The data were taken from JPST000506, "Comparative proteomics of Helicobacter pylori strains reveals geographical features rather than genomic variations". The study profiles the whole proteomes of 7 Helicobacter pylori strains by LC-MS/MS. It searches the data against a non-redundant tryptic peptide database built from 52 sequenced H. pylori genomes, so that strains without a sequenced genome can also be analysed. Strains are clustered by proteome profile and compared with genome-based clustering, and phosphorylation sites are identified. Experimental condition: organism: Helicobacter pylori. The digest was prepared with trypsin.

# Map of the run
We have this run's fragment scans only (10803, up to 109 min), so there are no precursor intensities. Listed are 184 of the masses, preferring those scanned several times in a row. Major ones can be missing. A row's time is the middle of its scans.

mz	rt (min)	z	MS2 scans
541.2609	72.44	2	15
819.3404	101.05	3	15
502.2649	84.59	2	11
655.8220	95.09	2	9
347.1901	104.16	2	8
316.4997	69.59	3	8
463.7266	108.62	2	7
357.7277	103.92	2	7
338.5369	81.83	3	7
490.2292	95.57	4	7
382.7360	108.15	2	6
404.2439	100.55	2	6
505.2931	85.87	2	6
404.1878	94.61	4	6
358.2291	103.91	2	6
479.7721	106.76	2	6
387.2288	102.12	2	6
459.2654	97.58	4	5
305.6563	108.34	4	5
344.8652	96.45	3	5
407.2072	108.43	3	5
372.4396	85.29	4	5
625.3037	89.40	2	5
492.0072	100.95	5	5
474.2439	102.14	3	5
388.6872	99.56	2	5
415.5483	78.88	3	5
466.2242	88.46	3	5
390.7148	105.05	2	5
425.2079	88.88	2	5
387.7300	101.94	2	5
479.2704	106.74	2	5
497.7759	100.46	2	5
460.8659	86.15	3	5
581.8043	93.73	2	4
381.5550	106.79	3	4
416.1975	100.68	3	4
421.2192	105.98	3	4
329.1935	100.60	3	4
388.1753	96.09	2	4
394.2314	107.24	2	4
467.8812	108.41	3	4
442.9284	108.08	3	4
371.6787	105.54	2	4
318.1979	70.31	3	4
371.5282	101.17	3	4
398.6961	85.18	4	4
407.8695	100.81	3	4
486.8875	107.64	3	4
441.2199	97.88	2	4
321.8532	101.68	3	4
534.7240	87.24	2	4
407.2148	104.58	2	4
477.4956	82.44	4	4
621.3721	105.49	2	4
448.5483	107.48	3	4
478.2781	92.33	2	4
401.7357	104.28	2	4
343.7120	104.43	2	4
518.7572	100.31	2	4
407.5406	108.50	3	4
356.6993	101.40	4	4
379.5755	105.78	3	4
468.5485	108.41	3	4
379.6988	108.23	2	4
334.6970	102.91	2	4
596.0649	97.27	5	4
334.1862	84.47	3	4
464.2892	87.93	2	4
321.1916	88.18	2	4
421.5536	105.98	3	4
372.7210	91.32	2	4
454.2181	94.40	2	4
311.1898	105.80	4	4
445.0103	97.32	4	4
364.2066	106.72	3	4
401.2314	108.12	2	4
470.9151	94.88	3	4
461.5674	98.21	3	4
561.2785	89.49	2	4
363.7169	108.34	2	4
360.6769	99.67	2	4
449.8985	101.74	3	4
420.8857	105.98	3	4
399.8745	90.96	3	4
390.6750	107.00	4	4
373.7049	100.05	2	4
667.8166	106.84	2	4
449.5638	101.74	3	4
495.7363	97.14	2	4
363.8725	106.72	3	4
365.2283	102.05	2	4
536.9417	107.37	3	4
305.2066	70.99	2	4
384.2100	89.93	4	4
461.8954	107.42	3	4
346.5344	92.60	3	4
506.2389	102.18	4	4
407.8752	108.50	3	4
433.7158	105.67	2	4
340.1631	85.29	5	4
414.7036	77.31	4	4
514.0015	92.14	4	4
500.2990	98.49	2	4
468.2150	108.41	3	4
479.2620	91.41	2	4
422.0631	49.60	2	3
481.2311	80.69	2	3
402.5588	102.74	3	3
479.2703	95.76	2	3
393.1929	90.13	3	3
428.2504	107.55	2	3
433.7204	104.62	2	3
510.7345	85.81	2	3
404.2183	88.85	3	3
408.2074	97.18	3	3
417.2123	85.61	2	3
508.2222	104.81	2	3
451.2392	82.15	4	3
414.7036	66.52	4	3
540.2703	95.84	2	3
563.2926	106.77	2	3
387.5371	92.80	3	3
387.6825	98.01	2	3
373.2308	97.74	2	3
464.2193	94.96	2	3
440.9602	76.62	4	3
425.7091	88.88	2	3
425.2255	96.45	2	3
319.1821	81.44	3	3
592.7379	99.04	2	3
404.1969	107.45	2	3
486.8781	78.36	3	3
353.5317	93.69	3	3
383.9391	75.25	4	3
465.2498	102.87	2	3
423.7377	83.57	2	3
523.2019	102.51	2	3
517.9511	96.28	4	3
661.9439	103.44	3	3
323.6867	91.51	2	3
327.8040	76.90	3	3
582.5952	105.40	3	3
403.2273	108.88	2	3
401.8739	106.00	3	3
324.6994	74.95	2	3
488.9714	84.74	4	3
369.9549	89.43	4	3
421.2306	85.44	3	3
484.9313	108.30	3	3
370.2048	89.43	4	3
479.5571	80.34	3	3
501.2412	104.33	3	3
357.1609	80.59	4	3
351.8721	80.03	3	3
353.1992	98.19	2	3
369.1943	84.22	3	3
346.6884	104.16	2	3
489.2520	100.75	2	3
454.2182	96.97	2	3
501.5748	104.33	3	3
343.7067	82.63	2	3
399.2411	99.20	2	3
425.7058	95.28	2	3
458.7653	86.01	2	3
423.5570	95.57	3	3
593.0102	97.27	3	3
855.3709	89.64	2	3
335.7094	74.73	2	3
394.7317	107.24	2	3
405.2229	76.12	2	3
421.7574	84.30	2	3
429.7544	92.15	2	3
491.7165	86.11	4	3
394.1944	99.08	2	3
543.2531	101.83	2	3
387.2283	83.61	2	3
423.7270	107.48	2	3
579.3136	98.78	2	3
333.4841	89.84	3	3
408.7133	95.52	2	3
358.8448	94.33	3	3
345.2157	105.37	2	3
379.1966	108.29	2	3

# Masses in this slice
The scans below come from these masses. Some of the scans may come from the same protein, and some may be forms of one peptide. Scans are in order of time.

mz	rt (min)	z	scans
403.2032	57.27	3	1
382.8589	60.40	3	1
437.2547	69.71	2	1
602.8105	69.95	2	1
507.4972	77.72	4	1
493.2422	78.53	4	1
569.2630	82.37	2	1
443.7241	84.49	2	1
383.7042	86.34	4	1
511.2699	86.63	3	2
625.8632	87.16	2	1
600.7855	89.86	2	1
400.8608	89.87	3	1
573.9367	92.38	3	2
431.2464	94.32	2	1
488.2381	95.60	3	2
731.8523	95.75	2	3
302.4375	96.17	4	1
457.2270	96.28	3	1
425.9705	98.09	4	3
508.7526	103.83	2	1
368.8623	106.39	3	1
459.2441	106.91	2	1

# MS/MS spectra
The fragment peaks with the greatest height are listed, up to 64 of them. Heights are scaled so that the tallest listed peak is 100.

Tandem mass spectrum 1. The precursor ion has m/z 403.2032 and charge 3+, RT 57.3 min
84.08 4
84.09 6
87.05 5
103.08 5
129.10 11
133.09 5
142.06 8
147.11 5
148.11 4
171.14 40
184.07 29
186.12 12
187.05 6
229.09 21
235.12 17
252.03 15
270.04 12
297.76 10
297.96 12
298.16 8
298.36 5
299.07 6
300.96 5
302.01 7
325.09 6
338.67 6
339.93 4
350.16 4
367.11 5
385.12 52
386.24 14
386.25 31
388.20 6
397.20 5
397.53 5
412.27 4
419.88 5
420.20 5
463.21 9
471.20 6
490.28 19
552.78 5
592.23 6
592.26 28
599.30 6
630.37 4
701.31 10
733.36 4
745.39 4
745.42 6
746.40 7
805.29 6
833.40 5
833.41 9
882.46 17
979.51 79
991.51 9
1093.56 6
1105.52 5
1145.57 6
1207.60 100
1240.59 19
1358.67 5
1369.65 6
What each peak is: 87.05 a1, 129.10 y1-H2O, 229.09 b2, 298.16 a3, 397.20 precursor-H2O^3, 397.53 precursor-NH3^3, 412.27 y3, 463.21 b4, 471.20 int. HDFA, 630.37 y5, 745.39 y6, 882.46 y7, 979.51 y8, 1093.56 y9, 1207.60 precursor
Plausible peptides:
1. [Carbamidomethyl]-GNPHDFAHKK (fairly confident, 85%)
Protein: HugZ family heme oxygenase (HG562_01845, A0AAE7TS34)

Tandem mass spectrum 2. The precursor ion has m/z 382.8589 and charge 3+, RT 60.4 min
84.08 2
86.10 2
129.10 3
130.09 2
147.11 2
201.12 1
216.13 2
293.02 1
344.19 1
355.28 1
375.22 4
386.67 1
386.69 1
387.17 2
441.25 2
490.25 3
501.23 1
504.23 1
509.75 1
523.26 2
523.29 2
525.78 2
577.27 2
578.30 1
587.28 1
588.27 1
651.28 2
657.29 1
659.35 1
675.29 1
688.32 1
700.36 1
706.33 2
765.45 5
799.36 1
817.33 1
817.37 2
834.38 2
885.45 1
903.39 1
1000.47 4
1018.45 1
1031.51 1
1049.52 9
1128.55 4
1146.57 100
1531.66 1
What each peak is: 129.10 y1-H2O, 130.09 y1-NH3, 147.11 y1, 375.22 y3, 386.67 b7^2, 441.25 b4, 490.25 y4, 577.27 y5, 688.32 y6-H2O, 706.33 y6, 817.37 y7-NH3, 834.38 y7, 885.45 b8, 1000.47 b9, 1031.51 y9-H2O, 1049.52 y9, 1146.57 precursor
Plausible peptides:
1. PSKQESDLDK (confident, 99%)
Protein: SPOR domain-containing protein (F7218_00255, A0A7K1NY59)

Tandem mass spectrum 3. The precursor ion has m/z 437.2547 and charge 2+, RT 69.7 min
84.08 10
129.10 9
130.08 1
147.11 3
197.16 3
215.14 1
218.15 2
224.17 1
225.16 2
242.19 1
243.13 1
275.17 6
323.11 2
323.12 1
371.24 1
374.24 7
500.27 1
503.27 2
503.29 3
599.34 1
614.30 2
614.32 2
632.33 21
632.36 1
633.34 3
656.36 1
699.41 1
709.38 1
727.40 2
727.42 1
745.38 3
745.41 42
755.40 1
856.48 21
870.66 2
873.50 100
What each peak is: 129.10 y1-H2O, 130.08 y1-NH3, 147.11 y1, 218.15 y2, 224.17 b2-H2O, 225.16 b2-NH3, 242.19 b2, 275.17 y3, 371.24 b3, 374.24 y4, 500.27 b4, 503.27 y5, 599.34 b5, 614.32 y6-H2O, 632.33 y6, 656.36 b6, 699.41 a7, 709.38 b7-H2O, 727.40 b7, 745.41 y7, 873.50 precursor
Plausible peptides:
1. KLEEVGAK (confident, 99%)
Protein: Large ribosomal subunit protein bL12 (rplL, P55834)

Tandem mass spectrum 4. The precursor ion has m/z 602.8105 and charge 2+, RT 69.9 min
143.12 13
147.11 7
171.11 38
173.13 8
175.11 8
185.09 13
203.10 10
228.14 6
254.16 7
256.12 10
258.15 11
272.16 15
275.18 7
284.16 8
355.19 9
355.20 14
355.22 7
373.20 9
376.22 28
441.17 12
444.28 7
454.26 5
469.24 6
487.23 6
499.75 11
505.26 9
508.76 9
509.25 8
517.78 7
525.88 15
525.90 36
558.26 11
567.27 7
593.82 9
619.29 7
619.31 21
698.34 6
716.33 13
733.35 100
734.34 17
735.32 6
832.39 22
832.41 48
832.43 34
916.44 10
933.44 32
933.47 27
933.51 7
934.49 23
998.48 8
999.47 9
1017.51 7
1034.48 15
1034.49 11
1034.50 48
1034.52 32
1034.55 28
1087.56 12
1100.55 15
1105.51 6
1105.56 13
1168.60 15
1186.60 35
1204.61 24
What each peak is: 143.12 a2, 147.11 y1, 171.11 b2, 203.10 int. TT, 258.15 y2-NH3, 272.16 b3, 275.18 y2, 355.20 b4-H2O, 373.20 b4, 376.22 y3, 454.26 b5-H2O, 505.26 y4, 508.76 y9-H2O^2, 509.25 y9-NH3^2, 619.31 y5, 716.33 y6-NH3, 733.35 y6, 832.41 y7, 916.44 y8-NH3, 933.47 y8, 1017.51 y9-NH3, 1034.50 y9, 1087.56 y10-H2O, 1105.56 y10
Plausible peptides:
1. VATTVNNETQK (fairly confident, 90%)
2. AVTTVNNETQK (doubtful, 5%)
Protein: Cag1 (cag1, A4GMT3)

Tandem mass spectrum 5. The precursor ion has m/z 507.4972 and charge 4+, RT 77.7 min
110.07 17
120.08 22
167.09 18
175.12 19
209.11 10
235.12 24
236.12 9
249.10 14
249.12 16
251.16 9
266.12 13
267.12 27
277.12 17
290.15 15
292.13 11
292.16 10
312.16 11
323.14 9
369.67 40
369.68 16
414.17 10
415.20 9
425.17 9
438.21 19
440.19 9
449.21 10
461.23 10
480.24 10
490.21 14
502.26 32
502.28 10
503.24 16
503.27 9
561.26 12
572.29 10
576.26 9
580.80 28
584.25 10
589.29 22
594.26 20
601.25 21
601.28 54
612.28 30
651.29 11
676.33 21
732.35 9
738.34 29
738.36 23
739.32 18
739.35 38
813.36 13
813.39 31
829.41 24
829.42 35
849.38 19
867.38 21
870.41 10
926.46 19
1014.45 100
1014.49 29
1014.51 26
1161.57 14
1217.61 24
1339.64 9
What each peak is: -
Plausible peptides: none found

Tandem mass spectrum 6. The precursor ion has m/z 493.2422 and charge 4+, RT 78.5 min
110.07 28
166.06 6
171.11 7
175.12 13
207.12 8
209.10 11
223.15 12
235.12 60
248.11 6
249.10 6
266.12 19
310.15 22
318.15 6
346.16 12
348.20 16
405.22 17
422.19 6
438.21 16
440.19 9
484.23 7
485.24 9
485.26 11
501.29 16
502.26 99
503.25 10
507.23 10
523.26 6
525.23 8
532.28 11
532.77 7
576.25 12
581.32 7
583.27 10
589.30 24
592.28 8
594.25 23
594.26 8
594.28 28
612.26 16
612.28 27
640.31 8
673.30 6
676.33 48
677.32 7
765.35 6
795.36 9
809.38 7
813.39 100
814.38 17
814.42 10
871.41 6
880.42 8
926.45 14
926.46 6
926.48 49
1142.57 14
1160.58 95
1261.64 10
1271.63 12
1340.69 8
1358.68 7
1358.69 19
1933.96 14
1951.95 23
What each peak is: 110.07 H immonium, 175.12 y1, 207.12 int. PH-CO, 209.10 int. AH, 235.12 int. PH, 266.12 int. HQ, 310.15 b3, 346.16 b7-H2O^2, 405.22 y3, 438.21 b4, 440.19 int. HQSS, 485.24 y4-NH3, 485.26 int. PHIH, 502.26 y4, 507.23 b5-H2O, 523.26 y9-H2O^2, 589.30 y5, 594.26 b6-H2O, 612.28 b6, 676.33 y6, 795.36 y7-H2O, 813.39 y7, 926.45 y17-NH3^2, 926.46 y8, 1142.57 y10-H2O, 1160.58 y10, 1261.64 y11, 1340.69 y12-H2O, 1358.68 y12
Plausible peptides:
1. TAHQSSPTPHIHSSPTER (confident, 99%)
Protein: Cell division protein FtsA (ftsA, A0AAE7TR08)

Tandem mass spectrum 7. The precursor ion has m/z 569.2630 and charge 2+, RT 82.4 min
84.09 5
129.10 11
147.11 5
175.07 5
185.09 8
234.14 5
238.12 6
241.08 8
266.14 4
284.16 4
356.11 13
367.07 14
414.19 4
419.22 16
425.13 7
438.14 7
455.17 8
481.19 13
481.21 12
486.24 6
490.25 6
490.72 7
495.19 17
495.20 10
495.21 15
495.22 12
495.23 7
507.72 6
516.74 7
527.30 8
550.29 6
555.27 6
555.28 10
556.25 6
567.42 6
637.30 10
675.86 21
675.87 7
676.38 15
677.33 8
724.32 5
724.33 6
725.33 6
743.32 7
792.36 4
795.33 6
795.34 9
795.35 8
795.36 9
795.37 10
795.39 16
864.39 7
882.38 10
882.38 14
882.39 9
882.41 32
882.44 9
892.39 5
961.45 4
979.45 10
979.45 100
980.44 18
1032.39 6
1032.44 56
What each peak is: 147.11 y1, 234.14 y2, 238.12 b3-H2O, 419.22 y5, 516.74 y12-H2O^2, 637.30 y7, 724.33 y8, 795.37 y9, 864.39 y10-H2O, 882.39 y10, 961.45 y11-H2O, 979.45 y11
Plausible peptides:
1. SAPSASSMGGASK (confident, 99%)
Protein: UPF0323 lipoprotein HP_0232 (HP_0232, O25018)

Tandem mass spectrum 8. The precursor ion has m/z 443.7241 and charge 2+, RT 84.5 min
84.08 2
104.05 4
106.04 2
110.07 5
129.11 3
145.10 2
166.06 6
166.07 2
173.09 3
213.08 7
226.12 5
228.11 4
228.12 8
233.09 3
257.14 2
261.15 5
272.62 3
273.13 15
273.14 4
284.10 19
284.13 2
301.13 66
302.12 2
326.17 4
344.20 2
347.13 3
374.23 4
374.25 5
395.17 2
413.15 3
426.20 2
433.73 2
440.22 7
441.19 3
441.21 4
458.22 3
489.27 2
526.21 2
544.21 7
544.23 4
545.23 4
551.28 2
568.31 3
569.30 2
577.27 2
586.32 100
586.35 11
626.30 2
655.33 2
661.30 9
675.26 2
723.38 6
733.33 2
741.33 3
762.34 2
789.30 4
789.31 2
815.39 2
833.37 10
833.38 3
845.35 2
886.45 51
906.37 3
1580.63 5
What each peak is: 110.07 H immonium, 261.15 y2, 273.13 a2, 301.13 b2, 440.22 int. PDLN, 489.27 y4, 568.31 y5-H2O, 569.30 y5-NH3, 586.32 y5, 626.30 b5, 723.38 y6, 886.45 precursor
Plausible peptides:
1. YHPDLNK (fairly confident, 95%)
Protein: DnaJ domain-containing protein (HGK51_02150, A0ABD7CBY8)

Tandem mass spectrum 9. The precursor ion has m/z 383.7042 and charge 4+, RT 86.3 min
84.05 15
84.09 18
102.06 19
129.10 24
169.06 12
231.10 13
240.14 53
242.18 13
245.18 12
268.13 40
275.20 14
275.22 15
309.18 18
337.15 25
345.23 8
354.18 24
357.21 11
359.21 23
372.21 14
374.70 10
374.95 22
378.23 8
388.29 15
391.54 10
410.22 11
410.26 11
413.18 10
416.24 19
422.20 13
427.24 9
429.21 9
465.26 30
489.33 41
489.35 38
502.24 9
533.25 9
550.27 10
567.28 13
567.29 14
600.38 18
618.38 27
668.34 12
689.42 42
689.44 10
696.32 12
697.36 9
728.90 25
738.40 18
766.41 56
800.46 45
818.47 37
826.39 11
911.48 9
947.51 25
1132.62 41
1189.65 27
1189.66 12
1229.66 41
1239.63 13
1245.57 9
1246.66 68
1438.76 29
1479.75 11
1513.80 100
What each peak is: 129.10 y1-H2O, 169.06 b2-H2O, 268.13 b3-H2O, 275.20 y2, 388.29 y3, 422.20 b7^2, 429.21 int. NK[Carbamidomethyl]E, 465.26 y8-H2O^2, 489.33 y4, 567.29 b5-H2O, 600.38 y5-H2O, 618.38 y5, 689.42 y6, 696.32 b6-H2O, 800.46 y7-H2O, 818.47 y7, 947.51 y8, 1132.62 y9, 1246.66 y10
Plausible peptides:
1. EGVNK[Carbamidomethyl]EEAETIKK (tentative, 50%)
2. [Carbamidomethyl]-EGVNKEEAETIKK (doubtful, 20%)
Protein: Large ribosomal subunit protein bL12 (rplL, P55834), if the peptide is right

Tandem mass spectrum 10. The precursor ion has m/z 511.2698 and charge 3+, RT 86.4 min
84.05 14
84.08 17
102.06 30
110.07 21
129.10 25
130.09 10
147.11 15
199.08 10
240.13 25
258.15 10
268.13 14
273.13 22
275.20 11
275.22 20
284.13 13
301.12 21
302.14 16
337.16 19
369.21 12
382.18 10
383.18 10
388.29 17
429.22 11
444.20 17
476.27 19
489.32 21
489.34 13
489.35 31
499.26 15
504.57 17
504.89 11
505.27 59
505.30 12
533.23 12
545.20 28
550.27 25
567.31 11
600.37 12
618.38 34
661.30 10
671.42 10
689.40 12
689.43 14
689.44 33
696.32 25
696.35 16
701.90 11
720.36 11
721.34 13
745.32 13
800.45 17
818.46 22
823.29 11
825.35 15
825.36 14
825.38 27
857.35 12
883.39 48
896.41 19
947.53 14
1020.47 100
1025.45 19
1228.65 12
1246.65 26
What each peak is: 130.09 y1-NH3, 147.11 y1, 388.29 y3, 489.34 y4, 505.27 precursor-H2O^3, 600.37 y5-H2O, 618.38 y5, 671.42 y6-H2O, 689.43 y6, 696.32 b6-H2O, 800.45 y7-H2O, 818.46 y7, 825.38 b7-H2O, 896.41 b8-H2O, 1025.45 b9-H2O
Plausible peptides:
1. [Carbamidomethyl]-EGVNKEEAETIKK (tentative, 40%)
2. EGVNK[Carbamidomethyl]EEAETIKK (doubtful, 15%)
3. EGVNKE[Carbamidomethyl]EAETIKK (doubtful, 10%)
Protein: Large ribosomal subunit protein bL12 (rplL, P55834), if the peptide is right

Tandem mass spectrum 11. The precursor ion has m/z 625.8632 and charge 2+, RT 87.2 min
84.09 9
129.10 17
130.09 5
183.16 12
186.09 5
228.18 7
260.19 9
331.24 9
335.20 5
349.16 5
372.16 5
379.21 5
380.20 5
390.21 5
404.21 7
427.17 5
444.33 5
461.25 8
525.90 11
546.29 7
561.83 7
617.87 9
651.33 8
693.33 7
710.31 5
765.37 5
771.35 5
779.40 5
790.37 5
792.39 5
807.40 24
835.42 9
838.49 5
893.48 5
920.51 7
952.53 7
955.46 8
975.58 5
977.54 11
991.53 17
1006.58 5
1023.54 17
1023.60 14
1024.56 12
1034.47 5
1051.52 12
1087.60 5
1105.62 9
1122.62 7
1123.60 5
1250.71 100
What each peak is: 129.10 y1-H2O, 404.21 b7^2, 561.83 y10^2, 790.37 b7-NH3, 807.40 b7, 838.49 y7, 920.51 b8, 952.53 y8, 991.53 b9, 1087.60 b10-NH3, 1105.62 y10-NH3, 1122.62 y10
Plausible peptides:
1. KVANEQHIALK (confident, 99%)
Protein: Aminodeoxyfutalosine nucleosidase (BB432_01310, A0AAX0RL35)

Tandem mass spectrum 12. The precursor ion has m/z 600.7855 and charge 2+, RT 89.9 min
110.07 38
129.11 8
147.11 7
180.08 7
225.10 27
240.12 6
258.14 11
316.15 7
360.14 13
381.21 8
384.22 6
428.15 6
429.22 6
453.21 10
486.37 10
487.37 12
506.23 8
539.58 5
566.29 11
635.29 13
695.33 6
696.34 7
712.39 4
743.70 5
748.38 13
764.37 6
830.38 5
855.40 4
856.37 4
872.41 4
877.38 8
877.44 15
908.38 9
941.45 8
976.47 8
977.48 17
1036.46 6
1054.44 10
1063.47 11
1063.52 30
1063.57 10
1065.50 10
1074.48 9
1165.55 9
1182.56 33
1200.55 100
What each peak is: 147.11 y1, 225.10 b2, 258.14 y2-NH3, 316.15 int. SVE, 453.21 b4, 566.29 b5, 635.29 y5, 695.33 b6, 748.38 y6, 908.38 b8-H2O, 976.47 y8, 1036.46 b9-H2O, 1063.52 y9
Plausible peptides:
1. HSVELEC[Carbamidomethyl]AQK (confident, 99%)
Protein: 7-cyano-7-deazaguanine synthase (queC, A0A086RTZ9)

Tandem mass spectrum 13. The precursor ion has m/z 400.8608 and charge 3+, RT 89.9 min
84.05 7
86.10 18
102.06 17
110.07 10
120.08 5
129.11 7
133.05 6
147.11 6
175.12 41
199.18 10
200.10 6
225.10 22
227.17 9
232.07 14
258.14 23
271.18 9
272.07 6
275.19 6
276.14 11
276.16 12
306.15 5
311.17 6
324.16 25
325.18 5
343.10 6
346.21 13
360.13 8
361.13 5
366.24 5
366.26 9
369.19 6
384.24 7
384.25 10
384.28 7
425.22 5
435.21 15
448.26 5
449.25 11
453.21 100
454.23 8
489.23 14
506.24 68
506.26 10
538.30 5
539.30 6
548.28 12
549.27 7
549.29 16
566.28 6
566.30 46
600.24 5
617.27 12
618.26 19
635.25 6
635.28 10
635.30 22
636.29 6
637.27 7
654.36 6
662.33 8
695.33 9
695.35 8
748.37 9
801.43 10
The same neutral mass as scan 12, at another charge and at about the same time. The peaks in common include that scan's b2, b4, b5, b6 and y6.
What each peak is: 84.05 E-H2O immonium, 110.07 H immonium, 200.10 int. AQ, 225.10 b2, 258.14 y2-NH3, 324.16 b3, 346.21 y3, 360.13 int. C[Carbamidomethyl]AQ, 425.22 a4, 435.21 b4-H2O, 453.21 b4, 506.24 y4, 538.30 a5, 548.28 b5-H2O, 566.30 b5, 617.27 y5-H2O, 618.26 y5-NH3, 635.28 y5, 695.33 b6, 748.37 y6
Plausible peptides:
1. HSVELEC[Carbamidomethyl]AQK (confident, 99%)
Protein: 7-cyano-7-deazaguanine synthase (queC, A0A086RTZ9)

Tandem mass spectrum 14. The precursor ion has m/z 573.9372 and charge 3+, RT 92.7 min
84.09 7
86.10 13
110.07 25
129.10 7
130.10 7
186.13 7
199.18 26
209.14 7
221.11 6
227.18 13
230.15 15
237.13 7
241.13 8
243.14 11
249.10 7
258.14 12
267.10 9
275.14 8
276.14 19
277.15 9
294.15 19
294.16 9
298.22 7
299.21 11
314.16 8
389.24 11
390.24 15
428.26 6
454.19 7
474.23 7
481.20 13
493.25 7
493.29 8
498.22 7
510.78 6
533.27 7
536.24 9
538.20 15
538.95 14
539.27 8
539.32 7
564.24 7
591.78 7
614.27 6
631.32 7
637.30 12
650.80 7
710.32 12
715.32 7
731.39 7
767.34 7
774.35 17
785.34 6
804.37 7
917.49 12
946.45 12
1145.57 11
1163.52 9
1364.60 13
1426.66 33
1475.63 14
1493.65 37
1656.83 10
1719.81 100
What each peak is: 110.07 H immonium, 129.10 y1-H2O, 199.18 a2, 227.18 b2, 230.15 y2-CH4SO, 294.15 y2, 454.19 int. HMNA, 614.27 y10^2, 637.30 y5, 774.35 y6, 946.45 b8, 1163.52 y10-CH4SO, 1364.60 y11, 1426.66 b12, 1475.63 y12-H2O, 1493.65 y12, 1719.81 precursor
Plausible peptides:
1. IIEHMNAHHVEDM[Oxidation]K (fairly confident, 90%)
Protein: HugZ family heme oxygenase (HG562_01845, A0AAE7TS34)

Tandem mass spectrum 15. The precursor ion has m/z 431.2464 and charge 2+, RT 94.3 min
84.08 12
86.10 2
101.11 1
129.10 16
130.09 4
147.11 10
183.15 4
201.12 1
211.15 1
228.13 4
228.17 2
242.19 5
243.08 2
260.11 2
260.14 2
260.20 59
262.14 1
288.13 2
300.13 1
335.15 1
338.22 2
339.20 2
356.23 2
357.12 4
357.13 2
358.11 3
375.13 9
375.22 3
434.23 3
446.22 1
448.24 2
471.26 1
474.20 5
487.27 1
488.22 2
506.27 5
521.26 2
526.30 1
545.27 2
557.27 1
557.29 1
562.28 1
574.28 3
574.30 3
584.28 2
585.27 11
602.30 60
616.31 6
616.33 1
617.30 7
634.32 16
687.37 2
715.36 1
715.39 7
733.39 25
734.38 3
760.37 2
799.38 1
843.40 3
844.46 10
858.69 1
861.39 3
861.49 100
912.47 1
What each peak is: 86.10 L/I immonium, 129.10 y1-H2O, 130.09 y1-NH3, 147.11 y1, 211.15 b2-NH3, 228.13 int. VQ, 228.17 b2, 242.19 y2-H2O, 260.11 int. QM, 260.20 y2, 338.22 b3-H2O, 339.20 b3-NH3, 356.23 b3, 375.13 int. QMD, 375.22 y3, 474.20 int. VQMD, 487.27 b4, 488.22 int. QMDI, 506.27 y4, 574.30 a5, 584.28 b5-H2O, 585.27 b5-NH3, 602.30 b5, 616.31 y5-H2O, 617.30 y5-NH3, 634.32 y5, 715.39 b6, 733.39 y6, 861.49 precursor
Plausible peptides:
1. KVQMDIK (confident, 99%)
Protein: Small ribosomal subunit protein uS13 (rpsM, P56020)

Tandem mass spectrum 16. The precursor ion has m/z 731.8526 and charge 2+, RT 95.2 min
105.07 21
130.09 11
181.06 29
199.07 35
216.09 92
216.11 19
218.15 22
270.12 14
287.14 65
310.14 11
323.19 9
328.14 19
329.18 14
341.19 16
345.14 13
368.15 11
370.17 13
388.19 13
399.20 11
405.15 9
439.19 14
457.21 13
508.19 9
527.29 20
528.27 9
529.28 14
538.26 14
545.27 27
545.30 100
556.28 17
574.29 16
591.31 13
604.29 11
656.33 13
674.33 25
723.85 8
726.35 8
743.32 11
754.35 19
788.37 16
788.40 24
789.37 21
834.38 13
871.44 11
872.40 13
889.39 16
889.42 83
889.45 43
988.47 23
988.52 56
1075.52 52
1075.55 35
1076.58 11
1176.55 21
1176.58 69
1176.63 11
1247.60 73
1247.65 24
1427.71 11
What each peak is: 199.07 b2-NH3, 216.09 b2, 218.15 y2, 287.14 b3, 329.18 y3-H2O, 345.14 int. TNE, 370.17 b4-H2O, 388.19 b4, 457.21 b5-H2O, 527.29 y5-H2O, 528.27 y5-NH3, 538.26 y10^2, 545.30 y5, 556.28 b6-H2O, 574.29 b6, 656.33 y6-H2O, 674.33 y6, 788.37 y7, 789.37 b8, 872.40 y8-NH3, 889.42 y8, 1075.52 y10, 1176.58 y11, 1247.60 y12
Plausible peptides:
1. SQATSVTNEPTEAK (confident, 99%)
Protein: Cag1 (cag1, A4GMT3)

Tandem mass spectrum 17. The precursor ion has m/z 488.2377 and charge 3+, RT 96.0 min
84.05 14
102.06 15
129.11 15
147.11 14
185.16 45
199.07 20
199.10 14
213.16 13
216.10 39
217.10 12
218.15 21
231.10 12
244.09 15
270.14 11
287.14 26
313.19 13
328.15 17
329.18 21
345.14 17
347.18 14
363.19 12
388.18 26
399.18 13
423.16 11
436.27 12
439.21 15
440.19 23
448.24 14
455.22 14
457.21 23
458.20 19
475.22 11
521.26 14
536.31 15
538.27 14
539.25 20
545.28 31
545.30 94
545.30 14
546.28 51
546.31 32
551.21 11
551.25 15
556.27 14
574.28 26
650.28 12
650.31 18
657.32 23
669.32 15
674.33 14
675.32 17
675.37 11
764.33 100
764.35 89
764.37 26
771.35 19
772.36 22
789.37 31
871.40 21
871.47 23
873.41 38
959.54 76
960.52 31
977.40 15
The same neutral mass as scan 16, in a different charge state. The peaks in common include that scan's b3, b4, b6, b8, y2, y5, y6 and y10^2.
What each peak is: 102.06 E immonium, 147.11 y1, 216.10 b2, 218.15 y2, 287.14 b3, 328.15 int. EPT, 329.18 y3-H2O, 345.14 int. TNE, 388.18 b4, 448.24 y4, 457.21 b5-H2O, 475.22 b5, 538.27 y10^2, 545.30 y5, 546.28 a6, 556.27 b6-H2O, 574.28 b6, 657.32 b7-H2O, 674.33 y6, 675.32 b7, 771.35 b8-H2O, 789.37 b8, 871.40 y8-H2O
Plausible peptides:
1. SQATSVTNEPTEAK (confident, 99%)
Protein: Cag1 (cag1, A4GMT3)

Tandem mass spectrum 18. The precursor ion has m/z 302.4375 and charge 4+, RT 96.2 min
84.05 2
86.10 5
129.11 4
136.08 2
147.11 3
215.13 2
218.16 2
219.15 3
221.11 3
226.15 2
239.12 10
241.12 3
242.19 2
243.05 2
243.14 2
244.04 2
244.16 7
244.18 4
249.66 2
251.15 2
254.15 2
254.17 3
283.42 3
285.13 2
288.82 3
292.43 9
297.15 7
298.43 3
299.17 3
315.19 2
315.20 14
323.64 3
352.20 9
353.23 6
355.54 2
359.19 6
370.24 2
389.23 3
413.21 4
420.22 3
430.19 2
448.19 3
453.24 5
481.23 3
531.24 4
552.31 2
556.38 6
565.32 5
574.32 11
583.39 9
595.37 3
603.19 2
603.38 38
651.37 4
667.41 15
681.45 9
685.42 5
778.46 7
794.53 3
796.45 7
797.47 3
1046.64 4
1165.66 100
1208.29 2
What each peak is: 147.11 y1, 242.19 y2-H2O, 299.17 b3, 413.21 b4, 681.45 y5, 794.53 y6
Plausible peptides:
1. VAQNIVH[Carbamidomethyl]KLK (doubtful, 25%)
2. VAQNIVHK[Carbamidomethyl]LK (doubtful, 10%)
Protein: Tumor necrosis factor alpha-inducing protein (F7218_05740, A0A7K1P0X1), if the peptide is right

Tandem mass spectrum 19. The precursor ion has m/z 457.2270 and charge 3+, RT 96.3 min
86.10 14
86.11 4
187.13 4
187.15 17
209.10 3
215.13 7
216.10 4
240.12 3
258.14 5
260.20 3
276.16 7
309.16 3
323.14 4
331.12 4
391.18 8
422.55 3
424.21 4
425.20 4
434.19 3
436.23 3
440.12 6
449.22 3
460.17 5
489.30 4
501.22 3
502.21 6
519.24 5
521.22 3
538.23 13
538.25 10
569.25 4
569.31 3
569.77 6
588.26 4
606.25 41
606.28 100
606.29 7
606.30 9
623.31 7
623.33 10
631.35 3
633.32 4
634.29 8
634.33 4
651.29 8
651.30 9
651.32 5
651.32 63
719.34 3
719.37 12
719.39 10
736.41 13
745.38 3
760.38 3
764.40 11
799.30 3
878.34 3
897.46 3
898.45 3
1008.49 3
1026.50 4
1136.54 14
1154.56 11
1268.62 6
What each peak is: 86.10 L/I immonium, 187.15 a2, 260.20 y2, 425.20 b7-H2O^2, 449.22 y7^2, 631.35 y5, 634.33 y10^2, 760.38 y6, 897.46 y7, 1008.49 y8-H2O, 1026.50 y8, 1136.54 y9-H2O, 1154.56 y9
Plausible peptides:
1. TLQEHEENQIK as its M+1 isotope (leaning, 75%)
Protein: Uncharacterized protein (RGC63_01080, A0AAW9K809), if the peptide is right

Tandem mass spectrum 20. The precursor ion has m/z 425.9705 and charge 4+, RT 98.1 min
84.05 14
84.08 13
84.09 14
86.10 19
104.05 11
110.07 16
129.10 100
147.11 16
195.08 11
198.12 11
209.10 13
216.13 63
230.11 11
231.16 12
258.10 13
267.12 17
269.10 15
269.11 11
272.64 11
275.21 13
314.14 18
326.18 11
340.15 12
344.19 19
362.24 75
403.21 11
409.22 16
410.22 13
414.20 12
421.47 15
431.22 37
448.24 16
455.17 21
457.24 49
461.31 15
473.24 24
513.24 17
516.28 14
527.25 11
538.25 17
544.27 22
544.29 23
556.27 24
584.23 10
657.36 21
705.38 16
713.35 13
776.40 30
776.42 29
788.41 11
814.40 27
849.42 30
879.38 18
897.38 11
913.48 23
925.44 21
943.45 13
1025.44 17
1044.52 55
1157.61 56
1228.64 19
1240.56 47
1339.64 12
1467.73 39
What each peak is: 84.08 K-NH3 immonium, 104.05 M immonium, 110.07 H immonium, 129.10 y1-H2O, 147.11 y1, 198.12 b2-H2O, 209.10 int. HA, 216.13 b2, 231.16 y4^2, 272.64 b5^2, 275.21 y2, 326.18 b3-H2O, 344.19 b3, 362.24 y3, 410.22 y11^3, 421.47 precursor-H2O^4, 448.24 y8-H2O^2, 457.24 y8^2, 461.31 y4, 473.24 b4, 527.25 b5-NH3, 544.27 b5, 556.27 b10^2, 657.36 b6, 705.38 y6, 776.42 y7, 788.41 b7, 913.48 y8, 925.44 b8, 1044.52 y9, 1157.61 y10, 1228.64 y11, 1240.56 b11, 1339.64 b12, 1467.73 y13-H2O
Plausible peptides:
1. SKQEALMHADEVSKK (confident, 99%)
Protein: SPOR domain-containing protein (F7218_00255, A0A7K1NY59)

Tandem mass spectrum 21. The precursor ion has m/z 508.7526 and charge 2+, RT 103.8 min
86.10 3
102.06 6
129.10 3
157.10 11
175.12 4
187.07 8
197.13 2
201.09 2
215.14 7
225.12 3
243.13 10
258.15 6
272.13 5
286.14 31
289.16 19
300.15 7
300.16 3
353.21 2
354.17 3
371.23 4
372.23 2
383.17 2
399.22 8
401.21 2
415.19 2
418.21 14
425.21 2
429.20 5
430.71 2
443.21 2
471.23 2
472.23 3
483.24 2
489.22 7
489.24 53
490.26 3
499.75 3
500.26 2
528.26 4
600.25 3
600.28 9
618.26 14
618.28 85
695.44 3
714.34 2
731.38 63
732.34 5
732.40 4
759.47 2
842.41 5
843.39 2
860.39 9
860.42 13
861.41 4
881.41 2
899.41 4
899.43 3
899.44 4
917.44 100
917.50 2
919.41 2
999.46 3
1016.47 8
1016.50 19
What each peak is: 129.10 a2, 157.10 b2, 175.12 y1, 187.07 int. GE, 201.09 int. EA, 215.14 int. EL-CO, 243.13 int. EL, 258.15 a3, 272.13 y2-NH3, 286.14 b3, 289.16 y2, 371.23 a4, 399.22 b4, 418.21 y3, 429.20 int. GELE, 430.71 y7^2, 443.21 int. ELEA, 471.23 y4-H2O, 489.24 y4, 499.75 precursor-H2O^2, 528.26 b5, 600.28 y5-H2O, 618.28 y5, 714.34 y6-NH3, 731.38 y6, 842.41 y7-H2O, 843.39 y7-NH3, 860.42 y7, 899.43 y8-H2O, 917.44 y8, 1016.50 precursor
Plausible peptides:
1. VGELEAENR (confident, 99%)
Protein: Uncharacterized protein (F7218_07040, A0A1Q2PQR5)

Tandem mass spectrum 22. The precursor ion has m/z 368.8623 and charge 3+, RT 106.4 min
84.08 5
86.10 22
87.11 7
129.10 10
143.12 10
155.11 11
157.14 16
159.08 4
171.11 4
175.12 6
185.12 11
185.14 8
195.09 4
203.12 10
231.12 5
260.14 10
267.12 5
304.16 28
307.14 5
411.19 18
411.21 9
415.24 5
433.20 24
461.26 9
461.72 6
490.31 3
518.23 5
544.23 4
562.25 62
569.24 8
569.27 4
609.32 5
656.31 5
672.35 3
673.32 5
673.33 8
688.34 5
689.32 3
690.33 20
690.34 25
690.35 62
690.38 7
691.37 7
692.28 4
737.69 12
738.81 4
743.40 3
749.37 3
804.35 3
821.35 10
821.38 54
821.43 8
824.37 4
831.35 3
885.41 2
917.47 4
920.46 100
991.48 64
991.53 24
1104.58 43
What each peak is: 84.08 K-NH3 immonium, 143.12 int. AV-CO, 157.14 a2, 171.11 int. AV, 175.12 y1, 203.12 int. VM-CO, 231.12 int. VM, 260.14 int. MK, 304.16 y2, 411.19 y6^2, 415.24 b4, 433.20 y3, 518.23 int. MKEE, 544.23 y4-H2O, 562.25 y4, 673.32 y5-NH3, 690.34 y5, 804.35 y6-NH3, 821.38 y6, 920.46 y7, 991.48 y8, 1104.58 precursor
Plausible peptides:
1. LAVMKEEER (confident, 99%)
Protein: DUF1104 domain-containing protein (B0X64_10070, A0A4Y4XED7)

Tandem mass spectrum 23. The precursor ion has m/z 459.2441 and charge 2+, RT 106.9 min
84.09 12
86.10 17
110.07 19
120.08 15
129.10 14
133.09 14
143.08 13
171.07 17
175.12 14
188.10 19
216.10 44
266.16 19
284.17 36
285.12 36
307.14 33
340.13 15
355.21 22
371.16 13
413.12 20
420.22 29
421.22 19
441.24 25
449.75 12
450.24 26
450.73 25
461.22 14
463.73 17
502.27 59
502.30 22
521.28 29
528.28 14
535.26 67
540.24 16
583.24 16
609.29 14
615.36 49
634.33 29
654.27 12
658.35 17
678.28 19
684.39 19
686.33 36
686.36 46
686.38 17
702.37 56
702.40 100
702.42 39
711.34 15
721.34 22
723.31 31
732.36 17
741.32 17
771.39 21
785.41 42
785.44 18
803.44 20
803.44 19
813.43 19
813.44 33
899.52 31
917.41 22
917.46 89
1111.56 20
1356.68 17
What each peak is: 86.10 L/I immonium, 110.07 H immonium, 120.08 F immonium, 188.10 a2, 216.10 b2, 266.16 y2-H2O, 284.17 y2, 285.12 b3-H2O, 355.21 y3, 450.24 precursor-H2O^2, 450.73 precursor-NH3^2, 502.27 y4, 615.36 y5, 634.33 b6, 684.39 y6-H2O, 702.40 y6, 771.39 b7, 785.44 y7-H2O, 803.44 y7
Plausible peptides:
1. NTSIFAHK (confident, 99%)
Protein: COG3014 family protein (HG562_00110, A0AAE7PKV9)

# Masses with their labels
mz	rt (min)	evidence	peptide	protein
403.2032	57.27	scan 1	[Carbamidomethyl]-GNPHDFAHKK	HugZ family heme oxygenase (A0AAE7TS34)
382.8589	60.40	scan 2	PSKQESDLDK	SPOR domain-containing protein (A0A7K1NY59)
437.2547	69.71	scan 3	KLEEVGAK	rplL
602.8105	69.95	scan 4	VATTVNNETQK	cag1
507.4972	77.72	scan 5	unassigned	-
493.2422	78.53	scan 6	TAHQSSPTPHIHSSPTER	ftsA
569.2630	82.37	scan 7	SAPSASSMGGASK	HP_0232
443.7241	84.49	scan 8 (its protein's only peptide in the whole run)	YHPDLNK	DnaJ domain-containing protein (A0ABD7CBY8) (rests on one peptide)
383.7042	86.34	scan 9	EGVNK[Carbamidomethyl]EEAETIKK (only a guess)	rplL, if the peptide is right
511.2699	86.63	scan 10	[Carbamidomethyl]-EGVNKEEAETIKK (only a guess)	rplL, if the peptide is right
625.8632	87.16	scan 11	KVANEQHIALK	Aminodeoxyfutalosine nucleosidase (A0AAX0RL35)
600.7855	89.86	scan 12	HSVELEC[Carbamidomethyl]AQK	queC
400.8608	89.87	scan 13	HSVELEC[Carbamidomethyl]AQK	queC
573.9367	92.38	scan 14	IIEHMNAHHVEDM[Oxidation]K	HugZ family heme oxygenase (A0AAE7TS34)
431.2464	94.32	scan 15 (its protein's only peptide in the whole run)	KVQMDIK	rpsM (rests on one peptide)
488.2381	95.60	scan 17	SQATSVTNEPTEAK	cag1
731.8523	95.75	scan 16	SQATSVTNEPTEAK	cag1
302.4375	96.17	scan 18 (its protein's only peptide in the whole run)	VAQNIVH[Carbamidomethyl]KLK (only a guess)	Tumor necrosis factor alpha-inducing protein (A0A7K1P0X1), if the peptide is right (rests on one peptide)
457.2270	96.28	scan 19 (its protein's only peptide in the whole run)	TLQEHEENQIK as its M+1 isotope (uncertain)	Uncharacterized protein (A0AAW9K809), if the peptide is right (rests on one peptide)
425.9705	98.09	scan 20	SKQEALMHADEVSKK	SPOR domain-containing protein (A0A7K1NY59)
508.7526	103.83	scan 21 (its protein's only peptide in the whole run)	VGELEAENR	Uncharacterized protein (A0A1Q2PQR5) (rests on one peptide)
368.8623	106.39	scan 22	LAVMKEEER	DUF1104 domain-containing protein (A0A4Y4XED7)
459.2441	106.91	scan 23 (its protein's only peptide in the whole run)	NTSIFAHK	COG3014 family protein (A0AAE7PKV9) (rests on one peptide)

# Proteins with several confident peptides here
- Scans 1 and 14: 2 peptides of HugZ family heme oxygenase (HG562_01845, A0AAE7TS34). These scans cover residues 5-18 and 242-251 of its 251 residues.
- Scans 2 and 20: 2 peptides of SPOR domain-containing protein (F7218_00255, A0A7K1NY59). These scans cover residues 83-92 and 245-259 of its 269 residues.
- Scans 4, 16 and 17: 2 peptides of Cag1 (cag1, A4GMT3). These scans cover residues 150-174 of its 178 residues.